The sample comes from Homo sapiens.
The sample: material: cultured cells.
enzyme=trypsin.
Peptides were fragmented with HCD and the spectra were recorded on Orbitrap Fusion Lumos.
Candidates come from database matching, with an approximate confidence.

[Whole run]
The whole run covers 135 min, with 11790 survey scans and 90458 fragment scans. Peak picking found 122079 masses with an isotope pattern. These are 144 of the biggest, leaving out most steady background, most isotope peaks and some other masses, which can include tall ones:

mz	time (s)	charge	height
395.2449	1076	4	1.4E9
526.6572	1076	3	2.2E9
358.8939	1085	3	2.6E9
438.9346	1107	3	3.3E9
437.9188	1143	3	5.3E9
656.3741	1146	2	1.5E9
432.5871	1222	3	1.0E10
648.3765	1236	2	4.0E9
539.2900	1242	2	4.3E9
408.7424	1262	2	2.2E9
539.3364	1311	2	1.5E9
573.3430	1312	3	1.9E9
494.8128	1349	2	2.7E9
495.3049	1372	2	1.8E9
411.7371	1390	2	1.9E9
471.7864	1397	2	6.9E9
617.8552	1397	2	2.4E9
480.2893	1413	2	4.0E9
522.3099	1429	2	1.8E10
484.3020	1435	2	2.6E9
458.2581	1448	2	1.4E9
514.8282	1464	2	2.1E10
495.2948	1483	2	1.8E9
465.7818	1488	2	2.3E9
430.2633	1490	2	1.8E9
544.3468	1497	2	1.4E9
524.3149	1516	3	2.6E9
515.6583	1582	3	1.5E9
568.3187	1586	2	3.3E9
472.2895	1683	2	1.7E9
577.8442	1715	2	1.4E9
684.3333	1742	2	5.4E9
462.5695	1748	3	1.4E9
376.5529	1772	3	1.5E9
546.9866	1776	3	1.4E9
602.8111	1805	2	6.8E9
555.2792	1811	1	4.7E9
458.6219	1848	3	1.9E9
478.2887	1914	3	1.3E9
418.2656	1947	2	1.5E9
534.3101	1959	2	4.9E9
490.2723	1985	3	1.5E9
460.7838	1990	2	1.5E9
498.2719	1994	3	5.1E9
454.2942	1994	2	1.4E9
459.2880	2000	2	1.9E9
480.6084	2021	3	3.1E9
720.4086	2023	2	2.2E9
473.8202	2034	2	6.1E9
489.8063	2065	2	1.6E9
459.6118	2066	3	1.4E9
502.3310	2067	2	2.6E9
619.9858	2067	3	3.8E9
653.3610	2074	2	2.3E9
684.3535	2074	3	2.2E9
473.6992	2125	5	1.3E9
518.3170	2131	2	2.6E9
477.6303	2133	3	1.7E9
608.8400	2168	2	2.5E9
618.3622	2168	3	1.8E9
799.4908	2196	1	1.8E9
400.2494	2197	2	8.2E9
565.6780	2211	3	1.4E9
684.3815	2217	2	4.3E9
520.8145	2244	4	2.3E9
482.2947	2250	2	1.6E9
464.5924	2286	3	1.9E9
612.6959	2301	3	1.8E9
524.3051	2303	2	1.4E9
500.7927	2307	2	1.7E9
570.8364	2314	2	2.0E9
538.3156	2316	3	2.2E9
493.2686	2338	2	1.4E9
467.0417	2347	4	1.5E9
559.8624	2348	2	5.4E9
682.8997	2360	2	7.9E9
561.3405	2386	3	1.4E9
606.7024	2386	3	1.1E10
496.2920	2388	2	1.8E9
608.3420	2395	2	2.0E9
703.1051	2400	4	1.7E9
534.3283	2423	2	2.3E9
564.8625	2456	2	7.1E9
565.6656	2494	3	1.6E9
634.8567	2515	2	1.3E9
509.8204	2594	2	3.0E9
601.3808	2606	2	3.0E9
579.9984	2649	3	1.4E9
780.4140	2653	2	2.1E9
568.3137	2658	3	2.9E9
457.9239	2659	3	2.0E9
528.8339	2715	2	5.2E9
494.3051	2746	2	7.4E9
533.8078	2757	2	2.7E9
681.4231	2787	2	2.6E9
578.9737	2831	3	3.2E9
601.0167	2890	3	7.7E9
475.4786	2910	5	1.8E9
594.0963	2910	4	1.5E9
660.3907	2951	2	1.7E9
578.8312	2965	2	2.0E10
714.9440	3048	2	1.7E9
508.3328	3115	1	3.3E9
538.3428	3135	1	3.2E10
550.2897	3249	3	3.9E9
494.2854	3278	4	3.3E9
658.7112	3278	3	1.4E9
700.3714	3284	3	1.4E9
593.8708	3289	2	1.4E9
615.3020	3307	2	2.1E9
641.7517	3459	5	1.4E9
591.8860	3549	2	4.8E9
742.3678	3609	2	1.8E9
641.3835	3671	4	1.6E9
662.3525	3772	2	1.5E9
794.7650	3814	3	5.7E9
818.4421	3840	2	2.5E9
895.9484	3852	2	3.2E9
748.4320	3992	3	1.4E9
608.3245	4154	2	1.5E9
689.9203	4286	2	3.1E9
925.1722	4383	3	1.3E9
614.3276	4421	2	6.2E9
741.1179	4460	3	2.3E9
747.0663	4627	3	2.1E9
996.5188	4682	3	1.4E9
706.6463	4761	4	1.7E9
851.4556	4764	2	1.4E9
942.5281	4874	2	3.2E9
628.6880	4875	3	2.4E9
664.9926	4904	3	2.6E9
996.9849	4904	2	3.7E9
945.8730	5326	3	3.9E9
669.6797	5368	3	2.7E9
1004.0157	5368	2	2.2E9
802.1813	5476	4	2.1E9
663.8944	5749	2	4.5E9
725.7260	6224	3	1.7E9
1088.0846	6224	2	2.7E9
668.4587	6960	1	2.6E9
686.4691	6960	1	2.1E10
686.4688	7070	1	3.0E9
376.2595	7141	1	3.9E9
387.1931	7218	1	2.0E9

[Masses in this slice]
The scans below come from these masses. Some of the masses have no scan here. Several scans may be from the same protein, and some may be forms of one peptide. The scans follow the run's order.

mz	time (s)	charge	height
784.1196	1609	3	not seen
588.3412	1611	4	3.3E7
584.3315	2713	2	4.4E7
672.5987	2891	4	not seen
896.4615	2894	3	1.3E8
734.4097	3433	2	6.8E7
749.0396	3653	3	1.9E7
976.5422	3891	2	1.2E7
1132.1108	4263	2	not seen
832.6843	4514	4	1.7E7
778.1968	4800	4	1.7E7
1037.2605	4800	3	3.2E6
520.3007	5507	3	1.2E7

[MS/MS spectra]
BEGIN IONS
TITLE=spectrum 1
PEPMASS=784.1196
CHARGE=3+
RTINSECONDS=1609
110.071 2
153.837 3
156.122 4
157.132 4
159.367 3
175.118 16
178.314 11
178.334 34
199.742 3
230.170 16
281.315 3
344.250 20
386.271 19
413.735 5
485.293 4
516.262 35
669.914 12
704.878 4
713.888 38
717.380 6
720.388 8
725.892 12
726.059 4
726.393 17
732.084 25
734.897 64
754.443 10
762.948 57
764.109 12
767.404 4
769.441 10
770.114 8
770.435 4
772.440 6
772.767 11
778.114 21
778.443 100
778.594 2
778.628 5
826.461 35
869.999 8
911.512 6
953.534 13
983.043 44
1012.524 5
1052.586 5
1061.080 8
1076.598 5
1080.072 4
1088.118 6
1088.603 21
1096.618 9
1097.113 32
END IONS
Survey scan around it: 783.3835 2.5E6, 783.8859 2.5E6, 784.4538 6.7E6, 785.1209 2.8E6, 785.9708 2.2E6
ID: [TMT6plex]-RPEVDGEK[TMT6plex]YQK[TMT6plex]GTR
Estimated confidence: high, 90%
From: Small ribosomal subunit protein bS1m (MRPS28, Q9Y2Q9)
Marked peaks:
778.44	precursor-NH3+++
762.95	y9++
983.04	y13++
826.46	b5
778.11	precursor-H2O+++
386.27	b1
175.12	y1
230.17	cleaved tag
669.91	y7++
870.00	y11++
413.74	b5++
1012.52	b7

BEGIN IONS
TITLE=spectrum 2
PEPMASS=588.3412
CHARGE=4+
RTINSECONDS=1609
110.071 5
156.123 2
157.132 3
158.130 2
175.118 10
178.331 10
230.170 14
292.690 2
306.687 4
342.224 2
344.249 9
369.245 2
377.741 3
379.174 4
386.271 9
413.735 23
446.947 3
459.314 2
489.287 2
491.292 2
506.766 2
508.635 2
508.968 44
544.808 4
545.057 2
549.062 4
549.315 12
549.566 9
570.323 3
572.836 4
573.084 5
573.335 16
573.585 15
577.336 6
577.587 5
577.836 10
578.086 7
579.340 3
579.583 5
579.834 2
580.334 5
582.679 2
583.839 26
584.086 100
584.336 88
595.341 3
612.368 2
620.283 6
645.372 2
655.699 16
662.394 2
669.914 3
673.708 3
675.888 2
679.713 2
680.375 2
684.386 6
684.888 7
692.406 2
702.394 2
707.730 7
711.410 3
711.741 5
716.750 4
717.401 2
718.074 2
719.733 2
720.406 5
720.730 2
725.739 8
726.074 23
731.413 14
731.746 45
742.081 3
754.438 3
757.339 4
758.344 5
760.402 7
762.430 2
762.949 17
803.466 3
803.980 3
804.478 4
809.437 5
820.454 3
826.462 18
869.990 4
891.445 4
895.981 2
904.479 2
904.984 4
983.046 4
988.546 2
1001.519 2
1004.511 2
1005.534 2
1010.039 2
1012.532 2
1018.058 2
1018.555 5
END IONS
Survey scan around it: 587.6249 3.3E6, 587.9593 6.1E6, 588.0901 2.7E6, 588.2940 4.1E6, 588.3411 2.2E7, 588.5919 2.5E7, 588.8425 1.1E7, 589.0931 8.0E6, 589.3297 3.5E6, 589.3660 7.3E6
The same neutral mass as scan 1, in a different charge state and at about the same time. Recurring here: that scan's b5, b5++, b7, y1, y7++, y9++, y11++ and y13++.
ID: [TMT6plex]-RPEVDGEK[TMT6plex]YQK[TMT6plex]GTR
Estimated confidence: very high, 99%
From: Small ribosomal subunit protein bS1m (MRPS28, Q9Y2Q9)
Marked peaks:
584.09	precursor-NH3++++
584.34	precursor-NH3++++ 13C
508.97	y9+++
583.84	precursor-H2O++++
413.74	b5++
726.07	b13+++
826.46	b5
762.95	y9++
655.70	y13+++
230.17	cleaved tag
175.12	y1
386.27	b1
580.33	y11+++
809.44	b5-NH3
869.99	y11++
306.69	b3++
983.05	y13++
820.45	y10++
595.34	b3-NH3
446.95	y7+++
754.44	y9-NH3++
669.91	y7++
1012.53	b7
612.37	b3
506.77	b7++
491.29	y6++
692.41	b12+++

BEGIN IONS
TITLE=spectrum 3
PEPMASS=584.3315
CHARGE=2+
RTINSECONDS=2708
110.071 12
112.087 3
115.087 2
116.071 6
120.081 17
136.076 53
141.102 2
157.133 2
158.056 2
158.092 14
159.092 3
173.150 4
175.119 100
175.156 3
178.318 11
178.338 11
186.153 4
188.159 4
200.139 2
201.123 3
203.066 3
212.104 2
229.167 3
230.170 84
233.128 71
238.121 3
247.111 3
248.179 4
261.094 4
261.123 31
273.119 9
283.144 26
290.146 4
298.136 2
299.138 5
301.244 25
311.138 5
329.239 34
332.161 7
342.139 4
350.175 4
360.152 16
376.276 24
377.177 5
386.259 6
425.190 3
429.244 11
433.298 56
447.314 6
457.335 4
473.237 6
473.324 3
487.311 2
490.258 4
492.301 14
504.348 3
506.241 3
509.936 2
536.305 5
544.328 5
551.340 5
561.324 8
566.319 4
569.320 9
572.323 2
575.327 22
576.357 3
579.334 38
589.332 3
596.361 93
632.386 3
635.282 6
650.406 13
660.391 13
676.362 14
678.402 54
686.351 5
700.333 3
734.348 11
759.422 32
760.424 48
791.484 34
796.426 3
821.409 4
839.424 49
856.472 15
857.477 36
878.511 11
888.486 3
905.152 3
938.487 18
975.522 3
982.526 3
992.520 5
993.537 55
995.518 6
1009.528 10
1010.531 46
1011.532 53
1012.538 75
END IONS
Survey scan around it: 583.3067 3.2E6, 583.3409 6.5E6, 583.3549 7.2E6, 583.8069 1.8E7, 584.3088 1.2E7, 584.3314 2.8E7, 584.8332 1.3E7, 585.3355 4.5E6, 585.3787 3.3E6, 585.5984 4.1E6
ID: [TMT6plex]-VYSVLSDR
Estimated confidence: very high, 99%
From: DnaJ homolog subfamily C member 9 (DNAJC9, Q8WXX5)
Marked peaks:
175.12	y1
230.17	cleaved tag
993.54	b7
678.40	b4
136.08	imm. Y
839.42	y7
579.33	b3
791.48	b5
329.24	b1
301.24	a1
575.33	precursor-H2O++
360.15	y3-NH3
158.09	y1-NH3
492.30	b2
676.36	y6
650.41	a4
660.39	b4-H2O
878.51	b6
273.12	y2-NH3
561.32	b3-H2O
473.24	y4-NH3
377.18	y3
551.34	a3
821.41	y7-H2O
490.26	y4
290.15	y2
112.09	imm. R-NH3
589.33	y5

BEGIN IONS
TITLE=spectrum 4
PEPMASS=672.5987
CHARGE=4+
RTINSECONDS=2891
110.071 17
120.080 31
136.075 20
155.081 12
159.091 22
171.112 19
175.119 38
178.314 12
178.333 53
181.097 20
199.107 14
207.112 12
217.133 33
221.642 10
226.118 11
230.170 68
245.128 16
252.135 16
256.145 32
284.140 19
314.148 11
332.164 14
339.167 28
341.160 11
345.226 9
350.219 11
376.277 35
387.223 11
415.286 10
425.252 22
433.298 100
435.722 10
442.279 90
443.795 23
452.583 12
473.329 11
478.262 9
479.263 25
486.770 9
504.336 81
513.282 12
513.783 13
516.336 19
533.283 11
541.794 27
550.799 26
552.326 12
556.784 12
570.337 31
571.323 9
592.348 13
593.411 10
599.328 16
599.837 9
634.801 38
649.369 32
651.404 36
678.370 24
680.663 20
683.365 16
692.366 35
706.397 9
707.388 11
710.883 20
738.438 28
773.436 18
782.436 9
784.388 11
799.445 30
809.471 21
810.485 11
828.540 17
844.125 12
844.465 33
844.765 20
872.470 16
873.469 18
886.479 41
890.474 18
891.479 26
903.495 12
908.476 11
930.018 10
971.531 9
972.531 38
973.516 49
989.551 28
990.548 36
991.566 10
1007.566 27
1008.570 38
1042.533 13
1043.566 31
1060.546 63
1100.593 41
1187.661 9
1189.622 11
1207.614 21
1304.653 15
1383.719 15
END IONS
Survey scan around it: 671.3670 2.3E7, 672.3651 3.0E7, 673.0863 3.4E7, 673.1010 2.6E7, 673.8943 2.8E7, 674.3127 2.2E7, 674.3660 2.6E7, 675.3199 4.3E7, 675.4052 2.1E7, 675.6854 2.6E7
ID: TGK[TMT6plex]QEAQAGPWPFSSSQTQPAVR
Estimated confidence: very high, 99%
From: Disabled homolog 2 (DAB2, P98082)
Marked peaks:
442.28	y4
230.17	cleaved tag
1060.55	y10
973.52	y9
1100.59	b9
886.48	y8
175.12	y1
972.53	b7
692.37	b11++
844.47	b6
1043.57	b8
120.08	imm. F
570.34	y5
799.45	y7
541.79	b9-H2O++
550.80	b9++
159.09	imm. W
425.25	y4-NH3
1207.61	y11
516.34	b3
773.44	b5
599.33	b10++
683.37	b11-H2O++
1304.65	y12
1383.72	b11
332.16	internal PFS
513.78	b8-NH3++
1042.53	y10-H2O
513.28	b8-H2O++
226.12	internal AGP
341.16	internal GPW
314.15	internal PFS-H2O
387.22	b5++
221.64	y4++
345.23	y3
486.77	b7++
478.26	b7-NH3++

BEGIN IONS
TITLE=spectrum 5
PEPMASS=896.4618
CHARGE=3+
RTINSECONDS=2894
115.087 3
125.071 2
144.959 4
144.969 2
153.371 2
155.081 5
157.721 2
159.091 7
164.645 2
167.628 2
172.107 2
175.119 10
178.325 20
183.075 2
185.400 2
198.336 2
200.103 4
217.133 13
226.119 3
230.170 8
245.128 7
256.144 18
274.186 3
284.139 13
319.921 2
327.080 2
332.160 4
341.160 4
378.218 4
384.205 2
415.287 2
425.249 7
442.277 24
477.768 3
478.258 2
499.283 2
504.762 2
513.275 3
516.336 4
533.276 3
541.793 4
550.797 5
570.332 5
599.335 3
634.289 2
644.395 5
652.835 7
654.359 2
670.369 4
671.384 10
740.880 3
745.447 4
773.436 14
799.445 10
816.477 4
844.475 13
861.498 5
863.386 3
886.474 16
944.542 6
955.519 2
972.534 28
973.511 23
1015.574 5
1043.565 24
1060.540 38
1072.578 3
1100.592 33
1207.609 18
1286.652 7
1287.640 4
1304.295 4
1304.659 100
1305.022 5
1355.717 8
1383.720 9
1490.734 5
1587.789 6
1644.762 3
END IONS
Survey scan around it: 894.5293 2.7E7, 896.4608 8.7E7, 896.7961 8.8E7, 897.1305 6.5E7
Same neutral mass as scan 4, in a different charge state and at about the same time. Shared peaks include that scan's y4, y5, y7, y8, y9, y10, y11 and y12.
ID: TGK[TMT6plex]QEAQAGPWPFSSSQTQPAVR
Estimated confidence: very high, 99%
From: Disabled homolog 2 (DAB2, P98082)
Marked peaks:
1304.66	y12
1060.54	y10
1100.59	b9
972.53	b7
442.28	y4
1043.57	b8
973.51	y9
1207.61	y11
256.14	internal PW-CO
886.47	y8
773.44	b5
844.48	b6
217.13	internal PF-CO
284.14	internal PW
671.38	y6
175.12	y1
799.45	y7
1383.72	b11
230.17	cleaved tag
1286.65	y12-H2O
652.84	y12++
245.13	internal PF
159.09	imm. W
425.25	y4-NH3
944.54	a7
1587.79	y14
1015.57	a8
570.33	y5
155.08	internal GP
644.40	b4
1490.73	y13
550.80	b9++
516.34	b3
816.48	a6
332.16	internal PFS
200.10	internal AQ
541.79	b9-H2O++
341.16	internal GPW
1287.64	y12-NH3
378.22	b5-H2O++
745.45	a5
274.19	y2
513.28	b8-H2O++
477.77	b7-H2O++
226.12	internal QP
599.34	b10++
740.88	b12++
955.52	b7-NH3
654.36	y6-NH3
415.29	internal GK[TMT6plex]
172.11	internal AQ-CO
478.26	b7-NH3++

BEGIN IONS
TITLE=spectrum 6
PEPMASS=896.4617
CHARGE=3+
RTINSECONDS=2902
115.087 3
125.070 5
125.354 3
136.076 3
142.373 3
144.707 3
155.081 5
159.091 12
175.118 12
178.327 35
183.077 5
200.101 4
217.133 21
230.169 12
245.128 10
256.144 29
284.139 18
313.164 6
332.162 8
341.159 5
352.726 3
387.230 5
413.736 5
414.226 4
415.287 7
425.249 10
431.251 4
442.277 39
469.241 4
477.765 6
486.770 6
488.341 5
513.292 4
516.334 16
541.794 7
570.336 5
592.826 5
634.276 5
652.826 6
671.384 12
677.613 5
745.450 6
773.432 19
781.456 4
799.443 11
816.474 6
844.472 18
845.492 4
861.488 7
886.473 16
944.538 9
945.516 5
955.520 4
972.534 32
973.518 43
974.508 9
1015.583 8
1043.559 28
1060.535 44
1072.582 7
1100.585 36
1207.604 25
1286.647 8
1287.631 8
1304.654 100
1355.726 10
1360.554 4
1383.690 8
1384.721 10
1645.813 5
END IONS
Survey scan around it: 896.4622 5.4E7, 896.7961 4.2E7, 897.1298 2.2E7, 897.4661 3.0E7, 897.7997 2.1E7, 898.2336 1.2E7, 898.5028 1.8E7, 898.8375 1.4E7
Same precursor as scan 5 and at about the same time. The peaks in common include scan 5's y6, y7, y8, y9, y10, y11, y12 and y12++.
ID: TGK[TMT6plex]QEAQAGPWPFSSSQTQPAVR
Estimated confidence: very high, 99%
From: Disabled homolog 2 (DAB2, P98082)
Marked peaks:
1304.65	y12
1060.54	y10
973.52	y9
442.28	y4
1100.59	b9
972.53	b7
256.14	internal PW-CO
1043.56	b8
1207.60	y11
217.13	internal PF-CO
773.43	b5
844.47	b6
284.14	internal PW
886.47	y8
516.33	b3
159.09	imm. W
671.38	y6
175.12	y1
230.17	cleaved tag
799.44	y7
245.13	internal PF
425.25	y4-NH3
944.54	a7
1286.65	y12-H2O
332.16	internal PFS
1287.63	y12-NH3
415.29	internal GK[TMT6plex]
541.79	b9-H2O++
816.47	a6
477.77	b7-H2O++
652.83	y12++
486.77	b7++
570.34	y5
413.74	b6-H2O++
155.08	internal GP
341.16	internal GPW
488.34	a3
200.10	internal AQ
414.23	b6-NH3++

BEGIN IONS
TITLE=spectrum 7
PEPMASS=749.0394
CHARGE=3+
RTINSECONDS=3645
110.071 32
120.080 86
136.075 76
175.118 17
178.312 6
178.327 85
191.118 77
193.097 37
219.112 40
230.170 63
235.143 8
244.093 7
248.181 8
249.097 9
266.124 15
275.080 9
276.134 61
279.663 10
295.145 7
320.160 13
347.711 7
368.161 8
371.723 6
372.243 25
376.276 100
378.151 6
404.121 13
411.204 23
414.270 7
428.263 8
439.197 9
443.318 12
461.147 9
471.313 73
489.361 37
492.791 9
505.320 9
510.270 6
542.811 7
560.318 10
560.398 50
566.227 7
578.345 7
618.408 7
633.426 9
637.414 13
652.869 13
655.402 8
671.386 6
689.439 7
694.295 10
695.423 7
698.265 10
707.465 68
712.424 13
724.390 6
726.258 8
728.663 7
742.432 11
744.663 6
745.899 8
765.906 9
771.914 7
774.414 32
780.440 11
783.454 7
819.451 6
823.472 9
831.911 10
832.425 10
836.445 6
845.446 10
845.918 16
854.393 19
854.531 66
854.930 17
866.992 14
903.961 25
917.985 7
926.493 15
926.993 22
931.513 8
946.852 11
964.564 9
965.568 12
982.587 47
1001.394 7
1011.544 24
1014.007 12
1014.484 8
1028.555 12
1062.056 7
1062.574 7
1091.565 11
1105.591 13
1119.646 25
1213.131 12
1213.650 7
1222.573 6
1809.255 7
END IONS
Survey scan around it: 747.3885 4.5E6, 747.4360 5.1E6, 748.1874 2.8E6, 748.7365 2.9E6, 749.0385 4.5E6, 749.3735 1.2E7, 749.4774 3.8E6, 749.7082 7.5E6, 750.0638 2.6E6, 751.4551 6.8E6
ID: AFGYVC[Carbamidomethyl]GGEGQHQFFAIK[TMT6plex]
Estimated confidence: very high, 99%
From: Disabled homolog 2 (DAB2, P98082)
Marked peaks:
376.28	y1
120.08	imm. F
191.12	a2
136.08	imm. Y
707.47	y4
854.53	y5
230.17	cleaved tag
276.13	b3
560.40	y3
982.59	y6
219.11	b2
489.36	y2
110.07	imm. H
774.41	y12++
903.96	y14++
1119.65	y7
411.20	a4
845.92	y13-NH3++
266.12	internal QH
652.87	y9++
404.12	internal C[Carbamidomethyl]GGE
320.16	internal GYV
1014.01	y16++
965.57	y6-NH3
765.91	y12-NH3++
275.08	internal C[Carbamidomethyl]GG
439.20	b4
368.16	internal FGY
745.90	y11++
244.09	internal GGE
295.15	internal FF

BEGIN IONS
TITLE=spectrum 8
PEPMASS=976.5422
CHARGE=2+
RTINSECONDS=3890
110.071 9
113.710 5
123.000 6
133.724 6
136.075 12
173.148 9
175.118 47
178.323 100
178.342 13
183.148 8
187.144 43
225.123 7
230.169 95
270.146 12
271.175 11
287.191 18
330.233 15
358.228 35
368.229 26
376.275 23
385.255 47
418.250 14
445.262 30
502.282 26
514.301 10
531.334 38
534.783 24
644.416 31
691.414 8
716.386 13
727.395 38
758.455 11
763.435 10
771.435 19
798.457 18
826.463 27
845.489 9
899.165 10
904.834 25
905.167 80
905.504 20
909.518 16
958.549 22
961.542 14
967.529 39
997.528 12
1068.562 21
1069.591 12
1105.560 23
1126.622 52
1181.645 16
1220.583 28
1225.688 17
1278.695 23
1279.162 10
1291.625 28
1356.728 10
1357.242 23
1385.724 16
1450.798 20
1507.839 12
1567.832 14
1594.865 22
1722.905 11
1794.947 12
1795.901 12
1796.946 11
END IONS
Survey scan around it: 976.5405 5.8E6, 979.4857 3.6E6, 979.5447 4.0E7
ID: [TMT6plex]-GASGPQVGNALGSLEPLR
Estimated confidence: very high, 99%
From: Actin-related protein 5 (ACTR5, Q9H9F9)
Marked peaks:
230.17	cleaved tag
1126.62	y11
385.26	y3
175.12	y1
967.53	precursor-H2O++
727.40	b6
358.23	b2
445.26	b3
826.46	b7
368.23	y3-NH3
502.28	b4
1594.87	y16
1068.56	b10
1450.80	y14
771.44	y7
287.19	b1
1225.69	y12
1181.65	b11
330.23	a2
1567.83	b15
1507.84	y15
997.53	b9
1069.59	y10
271.18	y2-NH3
514.30	y4

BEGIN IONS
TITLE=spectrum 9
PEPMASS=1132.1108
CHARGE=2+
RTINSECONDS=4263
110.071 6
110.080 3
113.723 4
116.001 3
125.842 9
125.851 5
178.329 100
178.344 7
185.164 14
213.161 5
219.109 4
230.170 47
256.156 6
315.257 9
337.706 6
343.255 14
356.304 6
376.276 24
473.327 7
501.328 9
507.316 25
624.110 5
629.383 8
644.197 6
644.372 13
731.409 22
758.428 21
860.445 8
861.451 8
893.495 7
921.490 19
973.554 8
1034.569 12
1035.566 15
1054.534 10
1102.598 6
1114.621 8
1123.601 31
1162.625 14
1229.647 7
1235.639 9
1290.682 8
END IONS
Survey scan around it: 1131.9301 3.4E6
ID: [TMT6plex]-LGTQEYLQQLESHMK[TMT6plex]
Estimated confidence: very high, 99%
From: Enhancer of mRNA-decapping protein 4 (EDC4, Q6P2E9)
Marked peaks:
230.17	cleaved tag
1123.60	precursor-NH3++
507.32	y2
376.28	y1
731.41	y4
758.43	b5
921.49	b6
1035.57	b7 13C
343.26	b1
1162.63	b8
644.37	y3
1034.57	b7
501.33	b3
315.26	a1
861.45	y5 13C
1290.68	b9
629.38	b4
860.45	y5
473.33	a3
1229.65	y8
893.50	a6
110.07	imm. H

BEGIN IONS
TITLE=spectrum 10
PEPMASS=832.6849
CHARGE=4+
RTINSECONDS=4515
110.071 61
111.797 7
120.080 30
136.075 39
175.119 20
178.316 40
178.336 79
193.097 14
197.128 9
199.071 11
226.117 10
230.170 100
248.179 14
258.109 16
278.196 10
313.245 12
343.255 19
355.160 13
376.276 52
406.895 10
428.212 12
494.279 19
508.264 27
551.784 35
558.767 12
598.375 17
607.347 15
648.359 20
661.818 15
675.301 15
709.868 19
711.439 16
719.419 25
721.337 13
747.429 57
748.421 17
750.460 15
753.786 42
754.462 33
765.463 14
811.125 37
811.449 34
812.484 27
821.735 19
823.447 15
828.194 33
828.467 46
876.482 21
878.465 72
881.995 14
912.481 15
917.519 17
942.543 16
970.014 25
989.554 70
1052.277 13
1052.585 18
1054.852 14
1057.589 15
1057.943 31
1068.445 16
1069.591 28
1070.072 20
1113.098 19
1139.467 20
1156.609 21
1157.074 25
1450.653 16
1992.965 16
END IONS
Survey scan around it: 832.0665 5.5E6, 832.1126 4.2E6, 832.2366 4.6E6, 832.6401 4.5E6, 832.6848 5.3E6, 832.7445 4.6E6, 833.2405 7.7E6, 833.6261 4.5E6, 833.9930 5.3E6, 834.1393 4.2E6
ID: [TMT6plex]-TYPGVMHSSC[Carbamidomethyl]PQEMAAVK[TMT6plex]EFLEK[TMT6plex] via the M+1 peak
Estimated confidence: very high, 99%
From: Acyl-protein thioesterase 2 (LYPLA2, O95372)
Marked peaks:
230.17	cleaved tag
878.47	b6
989.55	y13++
110.07	imm. H
747.43	b5
376.28	y1
136.08	imm. Y
551.78	b8++
828.19	precursor-NH3++++
120.08	imm. F
1069.59	y14++
812.48	y10++
508.26	b7++
1156.61	y16++
648.36	b4
1113.10	y15++
494.28	b2
711.44	y8++
675.30	b10++
765.46	y4
355.16	internal PQE

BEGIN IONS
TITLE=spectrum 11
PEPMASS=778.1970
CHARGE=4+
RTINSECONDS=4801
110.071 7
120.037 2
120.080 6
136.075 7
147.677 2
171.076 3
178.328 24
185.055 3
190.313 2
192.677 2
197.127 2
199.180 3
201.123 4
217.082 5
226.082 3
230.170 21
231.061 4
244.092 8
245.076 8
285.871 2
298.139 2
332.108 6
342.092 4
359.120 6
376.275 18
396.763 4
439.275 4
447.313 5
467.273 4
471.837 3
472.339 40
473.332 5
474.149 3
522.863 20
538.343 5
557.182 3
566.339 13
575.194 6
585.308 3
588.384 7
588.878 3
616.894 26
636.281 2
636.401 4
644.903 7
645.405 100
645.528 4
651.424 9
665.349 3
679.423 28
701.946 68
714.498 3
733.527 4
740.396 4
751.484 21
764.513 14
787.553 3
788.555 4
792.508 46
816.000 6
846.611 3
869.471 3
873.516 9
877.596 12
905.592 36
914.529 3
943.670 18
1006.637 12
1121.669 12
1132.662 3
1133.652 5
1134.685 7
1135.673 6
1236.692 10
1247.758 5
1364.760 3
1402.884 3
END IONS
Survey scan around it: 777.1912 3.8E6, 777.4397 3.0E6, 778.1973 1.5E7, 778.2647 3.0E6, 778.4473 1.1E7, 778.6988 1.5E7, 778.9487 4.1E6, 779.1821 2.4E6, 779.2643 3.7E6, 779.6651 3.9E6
ID: RPNVVLLLTDDQDEVLGGMTPLK[TMT6plex]K[TMT6plex]
Estimated confidence: very high, 99%
From: N-acetylglucosamine-6-sulfatase (GNS, P15586)
Marked peaks:
645.41	y8++
701.95	y9++
792.51	b7
472.34	y4++
905.59	b8
679.42	b6
616.89	y7++
751.48	y10++
230.17	cleaved tag
522.86	y5++
943.67	y4
376.28	y1
764.51	a7
566.34	b5
1121.67	b10
1006.64	b9
877.60	a8
1236.69	b11
873.52	y12++
245.08	internal DE
244.09	internal DQ
588.38	y6++
359.12	internal DDQ
816.00	y11++
332.11	internal TDD
538.34	a5
217.08	internal TD
467.27	b4
636.40	y8-H2O++
740.40	b13++
231.06	internal DD
439.28	a4
396.76	b7++
733.53	y2
846.61	y3
1402.88	y9
474.15	internal DDQD
1364.76	b12

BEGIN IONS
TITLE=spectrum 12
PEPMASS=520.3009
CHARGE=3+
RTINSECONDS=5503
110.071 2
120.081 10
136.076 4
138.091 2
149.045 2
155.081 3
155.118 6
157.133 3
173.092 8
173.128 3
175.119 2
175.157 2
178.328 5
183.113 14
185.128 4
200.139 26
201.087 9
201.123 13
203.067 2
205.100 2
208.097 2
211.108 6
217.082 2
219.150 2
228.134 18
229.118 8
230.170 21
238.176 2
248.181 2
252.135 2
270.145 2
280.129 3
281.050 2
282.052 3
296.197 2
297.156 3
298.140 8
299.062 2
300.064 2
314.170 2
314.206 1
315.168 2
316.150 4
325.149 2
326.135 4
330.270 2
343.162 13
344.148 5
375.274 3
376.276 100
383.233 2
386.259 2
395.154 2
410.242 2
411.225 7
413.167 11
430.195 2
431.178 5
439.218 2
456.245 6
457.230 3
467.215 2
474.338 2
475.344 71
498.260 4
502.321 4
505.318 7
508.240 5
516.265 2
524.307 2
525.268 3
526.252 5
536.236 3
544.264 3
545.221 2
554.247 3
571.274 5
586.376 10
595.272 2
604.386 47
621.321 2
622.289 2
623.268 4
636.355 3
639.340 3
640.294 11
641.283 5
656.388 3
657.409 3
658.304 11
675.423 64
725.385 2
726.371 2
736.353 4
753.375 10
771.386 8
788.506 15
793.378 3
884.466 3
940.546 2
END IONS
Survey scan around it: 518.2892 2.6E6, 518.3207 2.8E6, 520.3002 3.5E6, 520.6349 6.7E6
ID: NLDLDSIIAEVK[TMT6plex]
Estimated confidence: very high, 99%
From: Keratin, type II cytoskeletal 2 epidermal (KRT2, P35908) (or a close relative), a common contaminant
Marked peaks:
376.28	y1
475.34	y2
675.42	y4
604.39	y3
200.14	a2
230.17	cleaved tag
228.13	b2
788.51	y5
183.11	internal SI-H2O
201.12	internal SI
343.16	b3
658.30	b6
640.29	b6-H2O
753.38	b7-H2O
586.38	y3-H2O
201.09	internal AE
298.14	internal LDS-H2O
229.12	internal LD
173.09	internal AE-CO
771.39	b7
456.25	b4
211.11	b2-NH3
431.18	internal DLDS
571.27	b5
344.15	internal DLD
641.28	b6-NH3
185.13	internal IA
316.15	internal LDS
326.14	b3-NH3
657.41	y4-H2O
457.23	internal LDLD
157.13	internal IA-CO
554.25	b5-NH3
173.13	internal SI-CO
884.47	b8
314.17	internal IAE
439.22	b4-NH3
238.18	y2++
315.17	a3
296.20	internal SII-H2O
325.15	b3-H2O
203.07	internal DS
314.21	internal SII

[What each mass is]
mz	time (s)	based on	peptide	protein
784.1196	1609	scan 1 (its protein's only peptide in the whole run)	[TMT6plex]-RPEVDGEK[TMT6plex]YQK[TMT6plex]GTR	MRPS28 (rests on one peptide)
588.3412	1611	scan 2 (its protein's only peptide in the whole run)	[TMT6plex]-RPEVDGEK[TMT6plex]YQK[TMT6plex]GTR	MRPS28 (rests on one peptide)
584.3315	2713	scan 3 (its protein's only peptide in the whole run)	[TMT6plex]-VYSVLSDR	DNAJC9 (rests on one peptide)
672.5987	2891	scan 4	TGK[TMT6plex]QEAQAGPWPFSSSQTQPAVR	DAB2
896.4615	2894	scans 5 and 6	TGK[TMT6plex]QEAQAGPWPFSSSQTQPAVR	DAB2
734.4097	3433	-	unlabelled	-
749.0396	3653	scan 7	AFGYVC[Carbamidomethyl]GGEGQHQFFAIK[TMT6plex]	DAB2
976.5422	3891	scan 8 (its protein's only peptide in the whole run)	[TMT6plex]-GASGPQVGNALGSLEPLR	ACTR5 (rests on one peptide)
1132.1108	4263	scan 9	[TMT6plex]-LGTQEYLQQLESHMK[TMT6plex]	EDC4
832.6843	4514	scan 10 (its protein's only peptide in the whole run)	[TMT6plex]-TYPGVMHSSC[Carbamidomethyl]PQEMAAVK[TMT6plex]EFLEK[TMT6plex] via the M+1 peak	LYPLA2 (rests on one peptide)
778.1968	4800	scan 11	RPNVVLLLTDDQDEVLGGMTPLK[TMT6plex]K[TMT6plex]	GNS
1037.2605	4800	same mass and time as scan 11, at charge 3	RPNVVLLLTDDQDEVLGGMTPLK[TMT6plex]K[TMT6plex]	GNS
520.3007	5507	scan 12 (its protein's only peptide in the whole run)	NLDLDSIIAEVK[TMT6plex]	KRT2 (or a close relative), a contaminant (rests on one peptide)

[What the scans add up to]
- Scans 4, 5, 6 and 7: 2 peptides of Disabled homolog 2 (DAB2, P98082). These scans cover residues 133-150 and 354-376 of its 770 residues.